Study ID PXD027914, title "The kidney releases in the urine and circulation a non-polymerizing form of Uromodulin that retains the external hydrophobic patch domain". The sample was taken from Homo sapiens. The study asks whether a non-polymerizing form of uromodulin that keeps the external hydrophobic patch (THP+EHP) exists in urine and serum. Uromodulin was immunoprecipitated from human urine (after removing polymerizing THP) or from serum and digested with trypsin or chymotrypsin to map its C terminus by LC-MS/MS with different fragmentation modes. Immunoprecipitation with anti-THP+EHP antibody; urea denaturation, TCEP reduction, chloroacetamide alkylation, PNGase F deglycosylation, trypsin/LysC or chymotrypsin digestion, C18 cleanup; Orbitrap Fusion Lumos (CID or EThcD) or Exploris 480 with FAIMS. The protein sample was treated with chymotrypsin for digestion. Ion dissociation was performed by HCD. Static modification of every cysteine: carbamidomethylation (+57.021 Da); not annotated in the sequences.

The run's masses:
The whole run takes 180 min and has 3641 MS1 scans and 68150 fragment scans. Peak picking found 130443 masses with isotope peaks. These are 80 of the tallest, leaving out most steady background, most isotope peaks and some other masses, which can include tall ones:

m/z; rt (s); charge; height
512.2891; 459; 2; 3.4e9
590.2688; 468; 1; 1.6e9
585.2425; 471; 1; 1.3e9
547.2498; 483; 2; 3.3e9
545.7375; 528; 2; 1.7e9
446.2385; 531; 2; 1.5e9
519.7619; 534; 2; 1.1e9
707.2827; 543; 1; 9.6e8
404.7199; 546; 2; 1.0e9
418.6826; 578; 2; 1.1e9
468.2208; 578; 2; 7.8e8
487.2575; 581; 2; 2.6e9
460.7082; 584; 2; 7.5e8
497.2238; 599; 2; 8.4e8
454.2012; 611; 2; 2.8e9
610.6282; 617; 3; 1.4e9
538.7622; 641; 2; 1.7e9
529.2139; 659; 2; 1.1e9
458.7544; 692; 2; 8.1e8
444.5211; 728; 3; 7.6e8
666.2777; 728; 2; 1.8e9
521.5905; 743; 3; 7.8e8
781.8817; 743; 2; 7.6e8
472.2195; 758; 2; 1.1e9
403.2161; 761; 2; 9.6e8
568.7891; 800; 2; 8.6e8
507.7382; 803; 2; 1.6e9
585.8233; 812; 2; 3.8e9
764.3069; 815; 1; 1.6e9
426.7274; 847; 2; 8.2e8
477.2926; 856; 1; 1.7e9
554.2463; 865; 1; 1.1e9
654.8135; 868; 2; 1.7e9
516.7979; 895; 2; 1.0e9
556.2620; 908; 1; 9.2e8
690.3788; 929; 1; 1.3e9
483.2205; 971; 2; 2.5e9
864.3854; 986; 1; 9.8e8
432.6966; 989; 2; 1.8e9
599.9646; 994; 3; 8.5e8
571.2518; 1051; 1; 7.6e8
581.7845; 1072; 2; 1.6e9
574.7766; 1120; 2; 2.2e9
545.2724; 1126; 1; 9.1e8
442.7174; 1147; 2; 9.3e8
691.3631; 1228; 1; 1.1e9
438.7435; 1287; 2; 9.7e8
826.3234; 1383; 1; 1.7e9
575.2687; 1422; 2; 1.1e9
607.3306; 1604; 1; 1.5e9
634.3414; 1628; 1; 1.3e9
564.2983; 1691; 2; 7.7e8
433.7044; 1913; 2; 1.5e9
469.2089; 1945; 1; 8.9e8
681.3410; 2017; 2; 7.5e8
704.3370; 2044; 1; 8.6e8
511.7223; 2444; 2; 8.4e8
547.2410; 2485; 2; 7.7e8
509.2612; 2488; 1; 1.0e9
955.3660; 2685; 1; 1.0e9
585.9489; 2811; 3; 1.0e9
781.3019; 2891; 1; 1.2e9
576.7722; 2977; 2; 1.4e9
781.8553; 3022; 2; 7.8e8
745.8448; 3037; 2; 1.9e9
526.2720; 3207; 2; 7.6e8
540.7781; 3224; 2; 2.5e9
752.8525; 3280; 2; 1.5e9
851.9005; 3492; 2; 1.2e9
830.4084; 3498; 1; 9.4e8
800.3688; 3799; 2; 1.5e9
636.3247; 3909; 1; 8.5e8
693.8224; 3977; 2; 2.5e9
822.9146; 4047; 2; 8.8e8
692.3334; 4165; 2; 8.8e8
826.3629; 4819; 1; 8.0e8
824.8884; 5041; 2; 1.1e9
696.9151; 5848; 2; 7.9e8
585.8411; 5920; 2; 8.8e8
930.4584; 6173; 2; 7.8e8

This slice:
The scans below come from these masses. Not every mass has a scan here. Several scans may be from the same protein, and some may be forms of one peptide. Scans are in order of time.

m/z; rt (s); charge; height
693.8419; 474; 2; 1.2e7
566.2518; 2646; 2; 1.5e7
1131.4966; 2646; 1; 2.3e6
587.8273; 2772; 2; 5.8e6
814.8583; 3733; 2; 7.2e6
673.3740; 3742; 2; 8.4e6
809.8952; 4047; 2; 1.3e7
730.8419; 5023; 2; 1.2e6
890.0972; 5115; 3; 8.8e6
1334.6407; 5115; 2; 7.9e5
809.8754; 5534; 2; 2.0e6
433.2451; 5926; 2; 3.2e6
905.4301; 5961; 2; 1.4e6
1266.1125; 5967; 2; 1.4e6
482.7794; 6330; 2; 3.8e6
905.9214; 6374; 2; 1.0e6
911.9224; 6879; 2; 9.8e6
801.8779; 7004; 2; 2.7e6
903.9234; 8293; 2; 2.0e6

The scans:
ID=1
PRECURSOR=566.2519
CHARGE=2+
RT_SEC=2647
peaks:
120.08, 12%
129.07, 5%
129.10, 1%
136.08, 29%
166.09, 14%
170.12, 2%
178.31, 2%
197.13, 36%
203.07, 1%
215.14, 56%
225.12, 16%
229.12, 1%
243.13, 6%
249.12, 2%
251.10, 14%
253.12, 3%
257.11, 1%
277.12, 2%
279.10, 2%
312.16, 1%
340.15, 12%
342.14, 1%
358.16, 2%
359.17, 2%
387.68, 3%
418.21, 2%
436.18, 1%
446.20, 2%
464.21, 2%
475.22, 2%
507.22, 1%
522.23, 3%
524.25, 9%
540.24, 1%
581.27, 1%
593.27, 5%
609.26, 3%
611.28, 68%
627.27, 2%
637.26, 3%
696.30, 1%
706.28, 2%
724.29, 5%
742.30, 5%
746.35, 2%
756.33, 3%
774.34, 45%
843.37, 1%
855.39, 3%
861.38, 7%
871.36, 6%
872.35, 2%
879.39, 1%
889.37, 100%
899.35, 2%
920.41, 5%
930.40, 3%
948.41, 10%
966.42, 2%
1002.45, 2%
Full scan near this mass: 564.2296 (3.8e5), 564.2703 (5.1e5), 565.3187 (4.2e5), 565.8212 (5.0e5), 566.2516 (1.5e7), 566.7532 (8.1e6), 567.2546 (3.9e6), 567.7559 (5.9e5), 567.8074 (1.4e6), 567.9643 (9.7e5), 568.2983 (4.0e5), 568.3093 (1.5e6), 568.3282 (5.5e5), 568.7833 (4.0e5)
ID: EIDYSRDSF
Match probability: 99%
Alternative assignments: none
Source protein: Beta-galactosidase (GLB1, P16278)
Interpreted peaks:
889.37	y(7)
611.28	y(5)
215.14	a(2)
774.34	y(6)
136.08	Y immonium
225.12	b(2)-H2O
166.09	y(1)
251.10	internal YS
120.08	F immonium
340.15	b(3)-H2O
948.41	b(8)-H2O
524.25	y(4)
861.38	b(7)-H2O
871.36	y(7)-H2O
243.13	b(2)
593.27	y(5)-H2O
756.33	y(6)-H2O
522.23	internal DYSR
253.12	y(2)
387.68	y(6)++
746.35	b(6)-H2O
1002.45	y(8)
279.10	internal DY
446.20	internal SRDS
966.42	b(8)
359.17	internal SRD
872.35	y(7)-NH3
358.16	b(3)
507.22	y(4)-NH3
229.12	internal ID
203.07	internal DS
436.18	y(7)-H2O++
879.39	b(7)

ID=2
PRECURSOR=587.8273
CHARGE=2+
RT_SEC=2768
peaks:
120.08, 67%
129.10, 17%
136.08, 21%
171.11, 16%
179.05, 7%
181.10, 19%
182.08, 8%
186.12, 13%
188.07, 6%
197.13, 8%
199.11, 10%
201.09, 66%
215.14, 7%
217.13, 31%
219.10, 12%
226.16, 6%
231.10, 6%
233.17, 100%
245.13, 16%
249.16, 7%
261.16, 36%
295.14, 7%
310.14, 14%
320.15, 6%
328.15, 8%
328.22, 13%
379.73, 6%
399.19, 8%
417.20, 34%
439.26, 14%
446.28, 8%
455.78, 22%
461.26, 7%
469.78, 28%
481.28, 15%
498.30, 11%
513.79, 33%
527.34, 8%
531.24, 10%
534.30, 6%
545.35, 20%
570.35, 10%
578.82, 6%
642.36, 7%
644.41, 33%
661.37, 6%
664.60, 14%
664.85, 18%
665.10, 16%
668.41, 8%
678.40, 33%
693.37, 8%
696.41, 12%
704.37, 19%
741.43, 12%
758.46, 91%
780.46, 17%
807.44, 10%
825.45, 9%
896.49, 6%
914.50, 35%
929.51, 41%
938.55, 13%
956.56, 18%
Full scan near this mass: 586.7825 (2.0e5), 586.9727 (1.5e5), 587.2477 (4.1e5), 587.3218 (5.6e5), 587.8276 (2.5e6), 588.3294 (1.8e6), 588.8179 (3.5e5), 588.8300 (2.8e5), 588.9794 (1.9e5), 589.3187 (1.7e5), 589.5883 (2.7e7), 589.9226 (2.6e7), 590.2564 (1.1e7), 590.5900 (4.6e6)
ID: FLGKVVNPTEA
Match probability: 99%
Alternative assignments: none
Source protein: Thyroxine-binding globulin (SERPINA7, P05543)
Interpreted peaks:
233.17	a(2)
758.46	b(7)
120.08	F immonium
201.09	y(2)-H2O
261.16	b(2)
914.50	y(9)
417.20	y(4)
644.41	b(6)
469.78	b(9)-H2O++
545.35	b(5)
181.10	internal PT-H2O
956.56	b(9)
171.11	internal LG
310.14	internal PTE-H2O
938.55	b(9)-H2O
186.12	internal GK
219.10	y(2)
741.43	b(7)-NH3
531.24	y(5)
199.11	internal PT
399.19	y(4)-H2O
446.28	b(4)
328.15	internal PTE
527.34	b(5)-H2O
379.73	b(7)++
231.10	internal TE
534.30	b(10)-H2O++
896.49	y(9)-H2O
320.15	y(3)
578.82	p-H2O++

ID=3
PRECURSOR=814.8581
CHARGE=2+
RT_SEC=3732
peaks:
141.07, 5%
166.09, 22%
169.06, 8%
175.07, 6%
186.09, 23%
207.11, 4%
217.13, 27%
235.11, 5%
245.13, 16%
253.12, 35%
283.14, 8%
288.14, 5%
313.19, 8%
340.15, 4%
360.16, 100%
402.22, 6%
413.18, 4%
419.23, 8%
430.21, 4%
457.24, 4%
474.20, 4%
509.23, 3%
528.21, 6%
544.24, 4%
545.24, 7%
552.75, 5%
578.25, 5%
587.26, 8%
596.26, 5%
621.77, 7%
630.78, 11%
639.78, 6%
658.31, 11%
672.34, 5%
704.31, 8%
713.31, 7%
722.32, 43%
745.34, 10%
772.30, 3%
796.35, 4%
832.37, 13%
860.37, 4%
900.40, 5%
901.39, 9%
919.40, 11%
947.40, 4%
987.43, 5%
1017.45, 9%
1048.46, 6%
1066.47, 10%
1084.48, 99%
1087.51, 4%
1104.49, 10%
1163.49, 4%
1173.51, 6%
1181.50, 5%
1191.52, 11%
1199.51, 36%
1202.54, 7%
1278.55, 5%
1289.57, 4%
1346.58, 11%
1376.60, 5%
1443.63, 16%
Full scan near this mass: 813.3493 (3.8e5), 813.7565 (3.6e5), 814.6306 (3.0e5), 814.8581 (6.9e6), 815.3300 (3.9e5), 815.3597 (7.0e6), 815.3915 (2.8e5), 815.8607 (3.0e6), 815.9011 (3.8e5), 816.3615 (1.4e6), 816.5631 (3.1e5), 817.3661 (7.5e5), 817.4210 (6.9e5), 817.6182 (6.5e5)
ID: ANPFDPSKTEDSSSF
Match probability: 99%
Alternative assignments: none
Source protein: Thyroxine-binding globulin (SERPINA7, P05543)
Interpreted peaks:
360.16	internal PFD
1084.48	y(10)
722.32	y(13)++
1199.51	y(11)
253.12	y(2)
217.13	internal PF-CO
186.09	b(2)
166.09	y(1)
245.13	internal PF
1443.63	y(13)
658.31	internal PSKTED
1346.58	y(12)
1066.47	y(10)-H2O
283.14	b(3)
313.19	internal PSK
169.06	b(2)-NH3
713.31	y(13)-H2O++
545.24	b(5)
1202.54	b(11)
528.21	b(5)-NH3
175.07	internal SS
402.22	a(4)
900.40	y(8)
672.34	internal PFDPSK
1376.60	b(13)
987.43	y(9)
1181.50	y(11)-H2O
235.11	y(2)-H2O
544.24	internal PFDPS
340.15	y(3)
1289.57	b(12)
1087.51	b(10)
430.21	b(4)
474.20	internal NPFD
413.18	b(4)-NH3
772.30	y(7)

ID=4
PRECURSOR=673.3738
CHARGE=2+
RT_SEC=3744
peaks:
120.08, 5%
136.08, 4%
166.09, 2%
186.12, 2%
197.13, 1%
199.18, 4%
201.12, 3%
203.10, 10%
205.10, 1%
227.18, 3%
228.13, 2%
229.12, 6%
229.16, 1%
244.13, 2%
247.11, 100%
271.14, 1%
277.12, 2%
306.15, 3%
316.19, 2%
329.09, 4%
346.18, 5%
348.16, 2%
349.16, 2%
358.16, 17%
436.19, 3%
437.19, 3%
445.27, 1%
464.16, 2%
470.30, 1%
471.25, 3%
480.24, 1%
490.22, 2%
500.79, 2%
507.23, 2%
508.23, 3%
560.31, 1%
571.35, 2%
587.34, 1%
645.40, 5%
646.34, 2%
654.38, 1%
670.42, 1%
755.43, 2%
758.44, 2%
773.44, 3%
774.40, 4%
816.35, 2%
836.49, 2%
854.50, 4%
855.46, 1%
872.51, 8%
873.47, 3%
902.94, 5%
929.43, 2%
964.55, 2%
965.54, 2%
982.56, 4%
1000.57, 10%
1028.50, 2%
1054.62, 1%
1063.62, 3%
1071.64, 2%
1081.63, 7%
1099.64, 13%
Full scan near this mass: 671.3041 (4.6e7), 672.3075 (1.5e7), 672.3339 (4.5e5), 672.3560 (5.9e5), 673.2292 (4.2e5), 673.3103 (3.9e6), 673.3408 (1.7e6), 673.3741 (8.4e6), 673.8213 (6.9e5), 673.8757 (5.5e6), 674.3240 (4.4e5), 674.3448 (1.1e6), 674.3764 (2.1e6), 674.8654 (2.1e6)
ID: LIDKTTTVQVPM
Match probability: 99%
Alternative assignments: none
Source protein: Thyroxine-binding globulin (SERPINA7, P05543)
Interpreted peaks:
247.11	y(2)
1099.64	b(10)
203.10	internal TT
1000.57	b(9)
872.51	b(8)
1081.63	b(10)-H2O
229.12	internal ID
346.18	y(3)
199.18	a(2)
982.56	b(9)-H2O
854.50	b(8)-H2O
773.44	b(7)
201.12	internal TV
227.18	b(2)
228.13	internal VQ
755.43	b(7)-H2O
244.13	internal DK
571.35	b(5)
500.79	b(9)++
1071.64	a(10)
197.13	internal VP
654.38	b(6)-H2O
470.30	b(4)

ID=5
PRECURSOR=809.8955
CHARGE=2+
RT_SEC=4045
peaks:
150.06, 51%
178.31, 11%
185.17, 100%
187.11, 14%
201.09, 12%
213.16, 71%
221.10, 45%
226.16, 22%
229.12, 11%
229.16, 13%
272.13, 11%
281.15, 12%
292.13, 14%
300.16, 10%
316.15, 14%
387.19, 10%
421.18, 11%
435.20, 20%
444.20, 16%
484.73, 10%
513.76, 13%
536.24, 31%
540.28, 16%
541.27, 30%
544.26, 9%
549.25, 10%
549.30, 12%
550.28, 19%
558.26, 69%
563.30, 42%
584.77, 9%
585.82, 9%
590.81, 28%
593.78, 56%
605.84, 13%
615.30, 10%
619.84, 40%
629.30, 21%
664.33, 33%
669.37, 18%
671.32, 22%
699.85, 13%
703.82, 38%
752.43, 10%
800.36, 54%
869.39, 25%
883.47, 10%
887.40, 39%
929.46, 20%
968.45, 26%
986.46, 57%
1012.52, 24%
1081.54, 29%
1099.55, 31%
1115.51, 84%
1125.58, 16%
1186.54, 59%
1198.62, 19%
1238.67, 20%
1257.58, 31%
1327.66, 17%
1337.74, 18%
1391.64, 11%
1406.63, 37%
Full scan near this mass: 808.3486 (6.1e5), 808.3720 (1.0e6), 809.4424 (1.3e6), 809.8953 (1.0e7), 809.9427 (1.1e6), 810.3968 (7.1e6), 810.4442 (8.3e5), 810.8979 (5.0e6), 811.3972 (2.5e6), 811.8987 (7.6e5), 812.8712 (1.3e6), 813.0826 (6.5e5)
ID: VLPKEGQMESVEAAM
Match probability: 99%
Alternative assignments: none
Source protein: Thyroxine-binding globulin (SERPINA7, P05543)
Interpreted peaks:
185.17	a(2)
213.16	b(2)
150.06	y(1)
221.10	y(2)
703.82	y(13)++
1406.63	y(13)
664.33	b(12)++
1099.55	b(10)
541.27	b(10)-H2O++
1081.54	b(10)-H2O
590.81	b(11)-H2O++
1012.52	b(9)
671.32	internal PKEGQM
1198.62	b(11)
550.28	b(10)++
1327.66	b(12)
540.28	internal PKEGQ
316.15	internal ESV
292.13	y(3)
699.85	b(13)++
421.18	y(4)
272.13	internal EAA
752.43	b(7)
387.19	internal SVEA
300.16	internal VEA
883.47	b(8)

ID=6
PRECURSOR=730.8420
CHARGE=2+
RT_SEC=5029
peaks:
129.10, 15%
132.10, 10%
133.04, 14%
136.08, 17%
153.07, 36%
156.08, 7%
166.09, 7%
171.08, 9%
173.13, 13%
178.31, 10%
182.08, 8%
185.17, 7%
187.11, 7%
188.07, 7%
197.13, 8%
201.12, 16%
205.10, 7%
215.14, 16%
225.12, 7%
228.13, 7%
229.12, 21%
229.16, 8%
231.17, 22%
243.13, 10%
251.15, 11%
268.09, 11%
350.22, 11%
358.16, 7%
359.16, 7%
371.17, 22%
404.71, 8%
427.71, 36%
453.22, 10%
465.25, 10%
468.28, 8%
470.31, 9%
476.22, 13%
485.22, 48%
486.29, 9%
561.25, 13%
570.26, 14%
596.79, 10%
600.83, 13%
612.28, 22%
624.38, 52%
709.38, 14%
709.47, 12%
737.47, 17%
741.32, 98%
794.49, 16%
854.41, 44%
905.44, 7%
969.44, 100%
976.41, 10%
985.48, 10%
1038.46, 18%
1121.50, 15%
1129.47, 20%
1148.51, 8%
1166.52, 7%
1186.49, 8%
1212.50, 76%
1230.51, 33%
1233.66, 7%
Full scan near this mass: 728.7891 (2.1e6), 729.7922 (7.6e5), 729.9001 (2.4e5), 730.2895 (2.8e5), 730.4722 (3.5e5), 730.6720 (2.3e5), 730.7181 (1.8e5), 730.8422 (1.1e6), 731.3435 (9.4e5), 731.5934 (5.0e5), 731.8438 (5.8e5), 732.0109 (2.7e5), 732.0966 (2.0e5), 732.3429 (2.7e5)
ID: HLVDM[+15.9949]ELN[+0.9840]CTVL
Match probability: 99%
Alternative assignments: none
Source protein: Thyroxine-binding globulin (SERPINA7, P05543)
Interpreted peaks:
969.44	b(8)
741.32	b(6)
1212.50	b(10)-H2O
485.22	b(8)++
854.41	b(7)
427.71	b(7)++
1230.51	b(10)
371.17	b(6)++
231.17	y(2)
612.28	b(5)
229.12	internal LN[+0.9840]
1129.47	b(9)
215.14	internal EL-CO
201.12	internal TV
133.04	C(cam) immonium
173.13	internal TV-CO
476.22	b(8)-H2O++
251.15	b(2)
350.22	b(3)
132.10	y(1)
465.25	b(4)
243.13	internal EL
358.16	internal ELN[+0.9840]
225.12	internal EL-H2O
905.44	b(8)-CH4SO
1166.52	b(10)-CH4SO

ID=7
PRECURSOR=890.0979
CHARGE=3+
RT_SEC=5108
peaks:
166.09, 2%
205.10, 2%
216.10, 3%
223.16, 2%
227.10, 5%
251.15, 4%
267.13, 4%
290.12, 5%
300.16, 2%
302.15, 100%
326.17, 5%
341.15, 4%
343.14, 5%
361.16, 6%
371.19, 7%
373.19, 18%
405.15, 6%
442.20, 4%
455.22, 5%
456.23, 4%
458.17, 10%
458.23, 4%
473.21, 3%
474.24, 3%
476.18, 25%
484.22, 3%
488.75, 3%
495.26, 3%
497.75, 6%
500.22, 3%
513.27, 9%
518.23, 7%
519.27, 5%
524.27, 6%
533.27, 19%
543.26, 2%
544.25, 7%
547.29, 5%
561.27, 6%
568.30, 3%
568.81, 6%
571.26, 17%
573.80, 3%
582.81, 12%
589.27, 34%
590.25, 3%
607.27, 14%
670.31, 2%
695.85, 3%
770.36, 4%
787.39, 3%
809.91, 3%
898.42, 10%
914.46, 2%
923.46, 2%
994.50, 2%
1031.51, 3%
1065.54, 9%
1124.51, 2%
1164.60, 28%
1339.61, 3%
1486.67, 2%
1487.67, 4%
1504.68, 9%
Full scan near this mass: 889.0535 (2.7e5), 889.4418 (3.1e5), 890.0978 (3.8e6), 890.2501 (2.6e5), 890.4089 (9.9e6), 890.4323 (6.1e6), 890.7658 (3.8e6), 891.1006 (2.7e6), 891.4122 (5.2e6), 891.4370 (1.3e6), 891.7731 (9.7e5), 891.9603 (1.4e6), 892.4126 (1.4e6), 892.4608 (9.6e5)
ID: HIGEKGTEAAAVPEVELSDQPENTF
Match probability: 90%
Alternative assignments: none
Source protein: Thyroxine-binding globulin (SERPINA7, P05543)
Interpreted peaks:
589.27	y(5)-H2O
1164.60	b(12)
533.27	b(11)++
607.27	y(5)
582.81	b(12)++
1504.68	y(13)
1065.54	b(11)
497.75	b(10)++
524.27	b(11)-H2O++
326.17	internal VPE
455.22	internal PEVE
341.15	internal DQP
267.13	y(2)
442.20	internal PENT
251.15	b(2)
1487.67	y(13)-NH3
568.30	internal PEVEL
590.25	y(5)-NH3
809.91	b(16)++
1031.51	b(20)++
695.85	b(14)++
488.75	b(10)-H2O++
573.80	b(12)-H2O++
994.50	b(10)
223.16	a(2)
1486.67	y(13)-H2O
166.09	y(1)
300.16	internal IGE
923.46	b(9)

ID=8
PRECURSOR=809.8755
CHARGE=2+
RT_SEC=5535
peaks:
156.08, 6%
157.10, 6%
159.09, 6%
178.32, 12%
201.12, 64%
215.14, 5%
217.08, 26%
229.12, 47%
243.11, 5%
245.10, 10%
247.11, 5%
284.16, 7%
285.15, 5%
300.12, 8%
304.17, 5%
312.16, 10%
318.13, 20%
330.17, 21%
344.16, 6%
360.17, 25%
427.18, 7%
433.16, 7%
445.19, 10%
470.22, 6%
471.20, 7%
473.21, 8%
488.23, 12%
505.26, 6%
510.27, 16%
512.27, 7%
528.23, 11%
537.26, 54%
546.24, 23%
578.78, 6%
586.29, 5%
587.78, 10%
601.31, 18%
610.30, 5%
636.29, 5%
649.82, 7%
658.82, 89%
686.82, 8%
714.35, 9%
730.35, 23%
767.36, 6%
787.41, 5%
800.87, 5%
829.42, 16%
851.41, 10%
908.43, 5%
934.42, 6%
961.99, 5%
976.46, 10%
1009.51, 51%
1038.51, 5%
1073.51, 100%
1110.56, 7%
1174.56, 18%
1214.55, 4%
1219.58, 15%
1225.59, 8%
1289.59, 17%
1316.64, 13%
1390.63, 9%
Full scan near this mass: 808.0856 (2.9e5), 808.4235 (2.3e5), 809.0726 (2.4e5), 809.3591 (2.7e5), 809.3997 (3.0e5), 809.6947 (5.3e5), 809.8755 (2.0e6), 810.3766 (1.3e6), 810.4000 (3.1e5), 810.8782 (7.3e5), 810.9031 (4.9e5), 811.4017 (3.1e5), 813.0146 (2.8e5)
ID: N[+0.9840]LTDTPM[+15.9949]VEIQHGF
Match probability: 98%
Alternative assignments: none
Source protein: Thyroxine-binding globulin (SERPINA7, P05543)
Interpreted peaks:
1073.51	y(9)
201.12	a(2)
537.26	y(9)++
1009.51	y(9)-CH4SO
229.12	b(2)
217.08	internal TD
360.17	y(3)
546.24	b(5)
730.35	y(6)
330.17	b(3)
318.13	internal TDT
1174.56	y(10)
601.31	y(5)
1289.59	y(11)
829.42	y(7)
488.23	y(4)
528.23	b(5)-H2O
245.10	internal PM[+15.9949]
445.19	b(4)
312.16	b(3)-H2O
587.78	y(10)++
976.46	y(8)
714.35	internal PM[+15.9949]VEIQ
1390.63	y(12)
686.82	y(12)-H2O++
300.12	internal TDT-H2O
473.21	internal PM[+15.9949]VE
1225.59	y(11)-CH4SO
1110.56	y(10)-CH4SO
471.20	y(4)-NH3
427.18	b(4)-H2O
344.16	internal PM[+15.9949]V
470.22	y(4)-H2O
578.78	y(10)-H2O++
505.26	y(9)-CH4SO++
636.29	y(11)-H2O++
586.29	internal PM[+15.9949]VEI
215.14	internal LT
247.11	internal M[+15.9949]V
800.87	p-H2O++

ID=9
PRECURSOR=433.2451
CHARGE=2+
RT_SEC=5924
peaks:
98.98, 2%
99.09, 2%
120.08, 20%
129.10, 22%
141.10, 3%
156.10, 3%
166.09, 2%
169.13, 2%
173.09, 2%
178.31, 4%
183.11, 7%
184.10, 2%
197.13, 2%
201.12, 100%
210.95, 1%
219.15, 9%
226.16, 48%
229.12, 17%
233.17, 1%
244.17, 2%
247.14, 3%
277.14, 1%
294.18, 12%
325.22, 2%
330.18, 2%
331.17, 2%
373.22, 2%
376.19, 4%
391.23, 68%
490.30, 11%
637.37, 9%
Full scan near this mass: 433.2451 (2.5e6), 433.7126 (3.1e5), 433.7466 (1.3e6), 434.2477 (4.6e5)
ID: DLFVPKF
Match probability: 99%
Alternative assignments: none
Source protein: Thyroxine-binding globulin (SERPINA7, P05543)
Interpreted peaks:
201.12	a(2)
391.23	y(3)
226.16	internal PK
120.08	F immonium
229.12	b(2)
294.18	y(2)
490.30	y(4)
637.37	y(5)
219.15	internal FV-CO
376.19	b(3)
247.14	internal FV
197.13	internal VP
166.09	y(1)
373.22	y(3)-H2O
325.22	internal VPK
169.13	internal VP-CO

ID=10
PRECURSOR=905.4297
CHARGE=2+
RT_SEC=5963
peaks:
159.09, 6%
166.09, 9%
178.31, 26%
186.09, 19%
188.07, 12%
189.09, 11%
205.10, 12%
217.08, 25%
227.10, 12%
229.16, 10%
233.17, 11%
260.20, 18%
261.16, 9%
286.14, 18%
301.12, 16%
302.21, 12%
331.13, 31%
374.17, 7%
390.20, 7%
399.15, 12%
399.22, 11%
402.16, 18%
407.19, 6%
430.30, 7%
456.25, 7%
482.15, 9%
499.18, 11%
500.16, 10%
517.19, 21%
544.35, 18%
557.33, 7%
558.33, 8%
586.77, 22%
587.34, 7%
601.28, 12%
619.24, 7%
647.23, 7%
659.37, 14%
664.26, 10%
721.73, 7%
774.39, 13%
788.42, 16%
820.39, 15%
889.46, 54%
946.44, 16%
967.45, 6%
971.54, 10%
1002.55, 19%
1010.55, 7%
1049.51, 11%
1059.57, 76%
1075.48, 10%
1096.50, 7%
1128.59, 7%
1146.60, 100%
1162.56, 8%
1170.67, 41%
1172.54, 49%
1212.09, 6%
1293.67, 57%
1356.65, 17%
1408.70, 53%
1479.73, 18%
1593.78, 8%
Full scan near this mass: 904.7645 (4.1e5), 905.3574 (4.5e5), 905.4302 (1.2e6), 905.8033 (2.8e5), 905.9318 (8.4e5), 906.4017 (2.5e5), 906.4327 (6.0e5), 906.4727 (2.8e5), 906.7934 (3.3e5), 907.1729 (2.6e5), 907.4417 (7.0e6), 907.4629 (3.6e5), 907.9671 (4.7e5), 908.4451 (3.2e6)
ID: SENADFSGLTEDNGLKL
Match probability: 99%
Alternative assignments: none
Source protein: Thyroxine-binding globulin (SERPINA7, P05543)
Interpreted peaks:
1146.60	y(11)
1059.57	y(10)
1293.67	y(12)
889.46	y(8)
1408.70	y(13)
331.13	b(3)
217.08	b(2)
517.19	b(5)
186.09	internal NA
1002.55	y(9)
1479.73	y(14)
260.20	y(2)
402.16	b(4)
544.35	y(5)
301.12	internal NAD
788.42	y(7)
659.37	y(6)
499.18	b(5)-H2O
189.09	a(2)
664.26	b(6)
500.16	b(5)-NH3
1593.78	y(15)
430.30	y(4)
374.17	a(4)
1128.59	y(11)-H2O
647.23	b(6)-NH3

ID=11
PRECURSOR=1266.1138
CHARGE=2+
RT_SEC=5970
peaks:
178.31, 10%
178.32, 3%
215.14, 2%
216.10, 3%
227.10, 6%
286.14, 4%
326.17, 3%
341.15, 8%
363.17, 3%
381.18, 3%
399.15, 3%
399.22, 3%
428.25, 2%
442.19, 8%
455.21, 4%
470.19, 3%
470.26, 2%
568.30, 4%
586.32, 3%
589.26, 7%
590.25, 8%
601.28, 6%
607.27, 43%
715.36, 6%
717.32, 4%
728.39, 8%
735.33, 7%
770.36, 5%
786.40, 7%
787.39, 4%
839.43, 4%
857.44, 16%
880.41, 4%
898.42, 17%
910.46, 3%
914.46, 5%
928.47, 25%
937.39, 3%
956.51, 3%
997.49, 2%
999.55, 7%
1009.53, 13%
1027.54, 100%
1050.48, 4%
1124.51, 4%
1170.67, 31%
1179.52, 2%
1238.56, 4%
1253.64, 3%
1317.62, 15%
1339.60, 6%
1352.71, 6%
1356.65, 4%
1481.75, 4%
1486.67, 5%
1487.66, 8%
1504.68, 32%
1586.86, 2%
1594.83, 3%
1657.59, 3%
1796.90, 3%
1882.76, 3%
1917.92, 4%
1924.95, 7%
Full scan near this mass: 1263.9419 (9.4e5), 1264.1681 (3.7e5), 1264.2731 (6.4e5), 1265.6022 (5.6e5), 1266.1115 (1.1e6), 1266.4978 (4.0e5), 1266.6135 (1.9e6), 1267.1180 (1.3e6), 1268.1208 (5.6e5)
Relative to scan 7, this peptide measures about 137.06 Da lighter. Recurring here: scan 7's y(5) and y(13). Moved by the same mass: that scan's b(9) to 786.40 (b(8) here), b(10) to 857.44 (b(9) here), b(11) to 928.47 (b(10) here), b(12) to 1027.54 (b(11) here).
ID: IGEKGTEAAAVPEVELSDQPENTF
Match probability: 99%
Alternative assignments: none
Source protein: Thyroxine-binding globulin (SERPINA7, P05543)
Interpreted peaks:
1027.54	b(11)
607.27	y(5)
1504.68	y(13)
928.47	b(10)
857.44	b(9)
1009.53	b(11)-H2O
1487.66	y(13)-NH3
442.19	internal PENT
590.25	y(5)-NH3
341.15	internal DQP
999.55	a(11)
589.26	y(5)-H2O
1924.95	b(19)
735.33	y(6)
786.40	b(8)
1352.71	b(14)
227.10	internal PE
715.36	b(7)
1486.67	y(13)-H2O
717.32	y(6)-H2O
839.43	b(9)-H2O
1481.75	b(15)
455.21	internal PEVE
568.30	internal PEVEL
1050.48	y(9)
1253.64	b(13)
1594.83	b(16)
216.10	internal NT
937.39	y(8)
910.46	b(10)-H2O
1796.90	b(18)
470.19	internal DQPE
586.32	b(6)
326.17	internal VPE
381.18	y(3)
363.17	y(3)-H2O
428.25	b(4)
1179.52	y(10)

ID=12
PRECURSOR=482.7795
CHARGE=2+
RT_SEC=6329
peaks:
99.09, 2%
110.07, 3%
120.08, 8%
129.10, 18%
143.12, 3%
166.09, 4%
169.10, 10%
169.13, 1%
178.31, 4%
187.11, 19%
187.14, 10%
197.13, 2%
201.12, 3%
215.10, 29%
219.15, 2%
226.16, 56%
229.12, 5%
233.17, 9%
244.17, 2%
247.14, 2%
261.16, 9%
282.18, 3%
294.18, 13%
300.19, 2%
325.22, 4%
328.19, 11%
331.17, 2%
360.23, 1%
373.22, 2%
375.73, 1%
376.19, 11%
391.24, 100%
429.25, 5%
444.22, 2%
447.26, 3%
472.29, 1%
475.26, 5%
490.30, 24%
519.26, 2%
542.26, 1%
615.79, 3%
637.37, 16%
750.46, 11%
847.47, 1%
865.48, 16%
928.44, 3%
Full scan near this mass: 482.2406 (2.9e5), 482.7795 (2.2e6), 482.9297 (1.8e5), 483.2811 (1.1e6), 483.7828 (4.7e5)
Against scan 9, this peptide measures about 99.07 Da heavier. The peaks in common include that scan's y(1), y(2), y(3), y(4) and y(5). Moved by the same mass: scan 9's b(2) to 328.19 (b(3) here), b(3) to 475.26 (b(4) here).
ID: VDLFVPKF
Match probability: 99%
Alternative assignments: none
Source protein: Thyroxine-binding globulin (SERPINA7, P05543)
Interpreted peaks:
391.24	y(3)
226.16	internal PK
215.10	b(2)
490.30	y(4)
187.11	a(2)
637.37	y(5)
865.48	y(7)
294.18	y(2)
750.46	y(6)
376.19	internal DLF
328.19	b(3)
261.16	internal LF
233.17	internal LF-CO
120.08	F immonium
475.26	b(4)
229.12	internal DL
166.09	y(1)
325.22	internal VPK
447.26	a(4)
201.12	internal DL-CO
247.14	internal FV
219.15	internal FV-CO
373.22	y(3)-H2O
197.13	internal VP
300.19	a(3)
169.13	internal VP-CO
360.23	internal LFV
847.47	y(7)-H2O
472.29	y(4)-H2O
375.73	y(6)++

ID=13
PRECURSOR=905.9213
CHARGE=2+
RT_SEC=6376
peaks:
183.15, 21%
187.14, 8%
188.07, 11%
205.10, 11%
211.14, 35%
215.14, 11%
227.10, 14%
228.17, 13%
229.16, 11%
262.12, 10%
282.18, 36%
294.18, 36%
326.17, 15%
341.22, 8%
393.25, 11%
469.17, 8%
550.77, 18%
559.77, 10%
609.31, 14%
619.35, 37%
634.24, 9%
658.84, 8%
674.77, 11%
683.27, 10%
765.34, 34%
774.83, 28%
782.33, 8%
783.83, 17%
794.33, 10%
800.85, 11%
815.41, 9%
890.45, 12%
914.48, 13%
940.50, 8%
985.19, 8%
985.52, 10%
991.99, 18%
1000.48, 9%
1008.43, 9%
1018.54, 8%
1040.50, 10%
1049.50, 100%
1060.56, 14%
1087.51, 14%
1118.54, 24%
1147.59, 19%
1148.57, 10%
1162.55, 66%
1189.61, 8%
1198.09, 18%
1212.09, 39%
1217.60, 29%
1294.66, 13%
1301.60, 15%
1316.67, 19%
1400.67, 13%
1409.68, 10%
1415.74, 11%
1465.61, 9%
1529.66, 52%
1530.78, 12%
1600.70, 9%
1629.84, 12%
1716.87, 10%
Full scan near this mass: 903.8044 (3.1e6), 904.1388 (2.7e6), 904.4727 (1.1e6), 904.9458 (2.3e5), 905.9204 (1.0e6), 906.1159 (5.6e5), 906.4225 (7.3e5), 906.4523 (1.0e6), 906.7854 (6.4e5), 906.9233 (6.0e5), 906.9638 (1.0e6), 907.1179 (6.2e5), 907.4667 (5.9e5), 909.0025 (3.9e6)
Compared with scan 10, the neutral mass is about 0.98 Da heavier. Shifted by that mass: scan 10's y(8) to 890.45, y(10) to 1060.56, y(11) to 1147.59, y(12) to 1294.66, y(13) to 1409.68.
ID: SENADFSGLTEDN[+0.9840]GLKL
Match probability: 80%
Alternative assignments: none
Source protein: Thyroxine-binding globulin (SERPINA7, P05543), if the peptide is right
Interpreted peaks:
1147.59	y(11)
1060.56	y(10)
1294.66	y(12)
890.45	y(8)
1409.68	y(13)
985.52	y(9)-H2O

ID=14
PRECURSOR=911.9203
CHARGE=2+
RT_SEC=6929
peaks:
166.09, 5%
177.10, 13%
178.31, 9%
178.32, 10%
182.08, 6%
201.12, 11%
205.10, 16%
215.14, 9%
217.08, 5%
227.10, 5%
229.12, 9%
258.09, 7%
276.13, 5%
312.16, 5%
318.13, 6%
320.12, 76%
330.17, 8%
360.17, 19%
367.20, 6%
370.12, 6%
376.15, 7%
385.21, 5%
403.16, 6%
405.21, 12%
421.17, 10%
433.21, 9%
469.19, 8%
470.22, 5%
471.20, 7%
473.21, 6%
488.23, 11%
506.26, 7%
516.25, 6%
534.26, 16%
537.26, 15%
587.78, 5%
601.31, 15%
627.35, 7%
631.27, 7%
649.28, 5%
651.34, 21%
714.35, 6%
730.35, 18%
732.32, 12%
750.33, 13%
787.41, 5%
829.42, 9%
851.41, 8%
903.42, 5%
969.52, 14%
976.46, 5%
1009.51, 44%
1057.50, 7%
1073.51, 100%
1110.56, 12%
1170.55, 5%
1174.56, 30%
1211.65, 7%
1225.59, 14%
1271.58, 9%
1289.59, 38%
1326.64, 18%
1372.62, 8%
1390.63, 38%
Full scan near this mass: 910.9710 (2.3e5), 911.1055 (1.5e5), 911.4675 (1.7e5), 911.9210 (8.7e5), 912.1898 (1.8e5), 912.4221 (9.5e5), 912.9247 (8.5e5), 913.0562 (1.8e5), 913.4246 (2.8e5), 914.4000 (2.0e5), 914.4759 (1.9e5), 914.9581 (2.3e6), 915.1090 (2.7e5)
Relative to scan 8, this peptide measures about 204.09 Da heavier. The peaks in common include that scan's y(7), y(8), y(9), y(9)++, y(10), y(10)++, y(11) and y(12). Shifted by that mass: that scan's b(2) to 433.21 (b(4) here), b(3) to 534.26 (b(5) here), b(4) to 649.28 (b(6) here), b(5) to 750.33 (b(7) here).
ID: GFN[+0.9840]LTDTPM[+15.9949]VEIQHGF
Match probability: 98%
Alternative assignments: none
Source protein: Thyroxine-binding globulin (SERPINA7, P05543)
Interpreted peaks:
1073.51	y(9)
320.12	b(3)
1009.51	y(9)-CH4SO
1390.63	y(12)
1289.59	y(11)
1174.56	y(10)
360.17	y(3)
1326.64	y(12)-CH4SO
730.35	y(6)
205.10	b(2)
534.26	b(5)
601.31	y(5)
537.26	y(9)++
1225.59	y(11)-CH4SO
750.33	b(7)
177.10	a(2)
732.32	b(7)-H2O
405.21	a(4)
1110.56	y(10)-CH4SO
488.23	y(4)
201.12	internal N[+0.9840]L-CO
829.42	y(7)
215.14	internal LT
229.12	internal N[+0.9840]L
433.21	b(4)
1271.58	y(11)-H2O
330.17	internal N[+0.9840]LT
1372.62	y(12)-H2O
506.26	a(5)
631.27	b(6)-H2O
471.20	y(4)-NH3
473.21	internal PM[+15.9949]VE
516.25	b(5)-H2O
714.35	internal PM[+15.9949]VEIQ
318.13	internal TDT
903.42	p-NH3++
470.22	y(4)-H2O
312.16	internal N[+0.9840]LT-H2O
166.09	y(1)
587.78	y(10)++
217.08	internal TD
976.46	y(8)
649.28	b(6)

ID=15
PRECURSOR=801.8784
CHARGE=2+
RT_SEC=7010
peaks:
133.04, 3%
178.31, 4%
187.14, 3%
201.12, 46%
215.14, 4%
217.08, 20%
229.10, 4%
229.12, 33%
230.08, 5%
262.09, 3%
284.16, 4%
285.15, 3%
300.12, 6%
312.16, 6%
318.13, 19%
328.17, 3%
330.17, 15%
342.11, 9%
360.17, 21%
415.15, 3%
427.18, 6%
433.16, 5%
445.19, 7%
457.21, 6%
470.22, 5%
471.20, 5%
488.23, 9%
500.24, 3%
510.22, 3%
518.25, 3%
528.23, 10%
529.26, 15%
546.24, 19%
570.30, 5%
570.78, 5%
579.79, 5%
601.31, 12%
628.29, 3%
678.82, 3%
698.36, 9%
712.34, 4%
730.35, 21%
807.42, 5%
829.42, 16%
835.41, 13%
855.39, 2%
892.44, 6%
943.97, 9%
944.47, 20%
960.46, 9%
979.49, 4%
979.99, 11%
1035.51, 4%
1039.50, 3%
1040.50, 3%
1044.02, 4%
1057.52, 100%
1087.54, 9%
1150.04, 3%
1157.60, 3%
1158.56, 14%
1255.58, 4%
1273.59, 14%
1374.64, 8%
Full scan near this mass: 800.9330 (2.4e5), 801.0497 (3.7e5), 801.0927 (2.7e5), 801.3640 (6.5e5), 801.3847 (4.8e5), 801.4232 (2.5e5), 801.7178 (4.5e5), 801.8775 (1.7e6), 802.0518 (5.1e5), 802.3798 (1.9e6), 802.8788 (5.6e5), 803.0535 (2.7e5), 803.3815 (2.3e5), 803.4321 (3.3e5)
Compared with scan 8, this peptide measures about 15.99 Da lighter. The peaks in common include scan 8's b(3), b(4), b(5), y(3), y(4), y(5), y(6) and y(7). Moved by the same mass, divided by the ion's charge: that scan's y(8) to 960.46, y(9) to 1057.52, y(9)++ to 529.26, y(10) to 1158.56, y(10)++ to 579.79.
ID: N[+0.9840]LTDTPMVEIQHGF
Match probability: 99%
Alternative assignments: none
Source protein: Thyroxine-binding globulin (SERPINA7, P05543)
Interpreted peaks:
1057.52	y(9)
201.12	a(2)
229.12	b(2)
730.35	y(6)
360.17	y(3)
217.08	internal TD
546.24	b(5)
318.13	internal TDT
829.42	y(7)
529.26	y(9)++
330.17	b(3)
1158.56	y(10)
1273.59	y(11)
601.31	y(5)
528.23	b(5)-H2O
960.46	y(8)
488.23	y(4)
698.36	internal PMVEIQ
1374.64	y(12)
445.19	b(4)
457.21	internal PMVE
300.12	internal TDT-H2O
427.18	b(4)-H2O
312.16	b(3)-H2O
570.78	y(10)-H2O++
470.22	y(4)-H2O
471.20	y(4)-NH3
579.79	y(10)++
570.30	internal PMVEI
229.10	internal PM
712.34	y(6)-H2O
215.14	internal LT
1255.58	y(11)-H2O
1040.50	y(9)-H2O 13C
328.17	internal PMV
1039.50	y(9)-H2O
518.25	a(5)
187.14	internal LT-CO
678.82	y(12)-H2O++
628.29	y(11)-H2O++
855.39	b(8)-H2O

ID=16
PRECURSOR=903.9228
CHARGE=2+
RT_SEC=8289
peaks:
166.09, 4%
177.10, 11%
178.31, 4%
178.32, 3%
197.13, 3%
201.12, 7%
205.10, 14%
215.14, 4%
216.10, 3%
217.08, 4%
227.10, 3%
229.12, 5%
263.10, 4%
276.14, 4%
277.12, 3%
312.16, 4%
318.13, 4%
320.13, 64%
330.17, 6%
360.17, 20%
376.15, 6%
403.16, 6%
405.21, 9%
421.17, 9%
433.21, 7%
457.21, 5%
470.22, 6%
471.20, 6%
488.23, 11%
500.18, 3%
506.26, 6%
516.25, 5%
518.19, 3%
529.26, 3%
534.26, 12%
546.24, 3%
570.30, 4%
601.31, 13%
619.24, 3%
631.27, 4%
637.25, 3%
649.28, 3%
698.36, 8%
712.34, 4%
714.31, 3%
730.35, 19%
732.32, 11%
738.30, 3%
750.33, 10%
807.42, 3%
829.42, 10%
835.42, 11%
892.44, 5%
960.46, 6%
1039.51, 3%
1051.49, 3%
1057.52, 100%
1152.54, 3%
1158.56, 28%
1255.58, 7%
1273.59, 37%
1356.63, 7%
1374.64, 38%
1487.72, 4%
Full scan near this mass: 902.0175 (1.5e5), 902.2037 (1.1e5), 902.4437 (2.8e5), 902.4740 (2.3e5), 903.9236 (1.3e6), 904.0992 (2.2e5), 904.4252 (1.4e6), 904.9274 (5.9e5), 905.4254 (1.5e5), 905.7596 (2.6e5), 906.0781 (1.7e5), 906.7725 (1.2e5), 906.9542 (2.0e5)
Relative to scan 14, the neutral mass is about 15.99 Da lighter. Shared peaks include that scan's b(6), b(7), y(1), y(3), y(4), y(5), y(6) and y(7). Moved by the same mass, divided by the ion's charge: scan 14's y(8) to 960.46, y(9) to 1057.52, y(9)++ to 529.26, y(10) to 1158.56, y(11) to 1273.59.
ID: GFN[+0.9840]LTDTPMVEIQHGF
Match probability: 99%
Alternative assignments: none
Source protein: Thyroxine-binding globulin (SERPINA7, P05543)
Interpreted peaks:
1057.52	y(9)
320.13	b(3)
1374.64	y(12)
1273.59	y(11)
1158.56	y(10)
360.17	y(3)
730.35	y(6)
205.10	b(2)
601.31	y(5)
534.26	b(5)
177.10	a(2)
732.32	b(7)-H2O
488.23	y(4)
750.33	b(7)
829.42	y(7)
405.21	a(4)
698.36	internal PMVEIQ
1255.58	y(11)-H2O
201.12	internal N[+0.9840]L-CO
1356.63	y(12)-H2O
433.21	b(4)
471.20	y(4)-NH3
330.17	internal N[+0.9840]LT
506.26	a(5)
960.46	y(8)
470.22	y(4)-H2O
457.21	internal PMVE
229.12	internal N[+0.9840]L
516.25	b(5)-H2O
631.27	b(6)-H2O
215.14	internal LT
570.30	internal PMVEI
217.08	internal TD
318.13	internal TDT
1487.72	y(13)
312.16	internal N[+0.9840]LT-H2O
712.34	y(6)-H2O
263.10	internal FN[+0.9840]
166.09	y(1)
529.26	y(9)++
649.28	b(6)
1039.51	y(9)-H2O
197.13	internal LT-H2O

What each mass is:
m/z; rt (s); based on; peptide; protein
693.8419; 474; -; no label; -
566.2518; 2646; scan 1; EIDYSRDSF; GLB1
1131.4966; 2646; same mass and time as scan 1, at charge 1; EIDYSRDSF; GLB1
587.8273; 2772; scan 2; FLGKVVNPTEA; SERPINA7
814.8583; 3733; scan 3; ANPFDPSKTEDSSSF; SERPINA7
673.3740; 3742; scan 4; LIDKTTTVQVPM; SERPINA7
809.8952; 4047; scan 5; VLPKEGQMESVEAAM; SERPINA7
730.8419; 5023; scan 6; HLVDM[+15.9949]ELN[+0.9840]CTVL; SERPINA7
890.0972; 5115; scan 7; HIGEKGTEAAAVPEVELSDQPENTF; SERPINA7
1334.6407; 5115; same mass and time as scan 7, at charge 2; HIGEKGTEAAAVPEVELSDQPENTF; SERPINA7
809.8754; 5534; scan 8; N[+0.9840]LTDTPM[+15.9949]VEIQHGF; SERPINA7
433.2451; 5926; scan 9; DLFVPKF; SERPINA7
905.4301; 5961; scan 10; SENADFSGLTEDNGLKL; SERPINA7
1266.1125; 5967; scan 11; IGEKGTEAAAVPEVELSDQPENTF; SERPINA7
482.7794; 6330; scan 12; VDLFVPKF; SERPINA7
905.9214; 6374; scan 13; SENADFSGLTEDN[+0.9840]GLKL (uncertain); SERPINA7, if the peptide is right
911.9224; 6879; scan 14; GFN[+0.9840]LTDTPM[+15.9949]VEIQHGF; SERPINA7
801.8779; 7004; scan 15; N[+0.9840]LTDTPMVEIQHGF; SERPINA7
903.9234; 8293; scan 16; GFN[+0.9840]LTDTPMVEIQHGF; SERPINA7

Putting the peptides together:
- Scans 2, 3, 4, 5, 6, 7, 8, 9, 10, 11, 12, 14, 15 and 16: 12 peptides of Thyroxine-binding globulin (SERPINA7, P05543). These scans cover residues 97-112, 211-237, 246-257, 270-284, 301-308, 330-346, 356-380 and 405-415 of its 415 residues. Scan 13 may belong here too.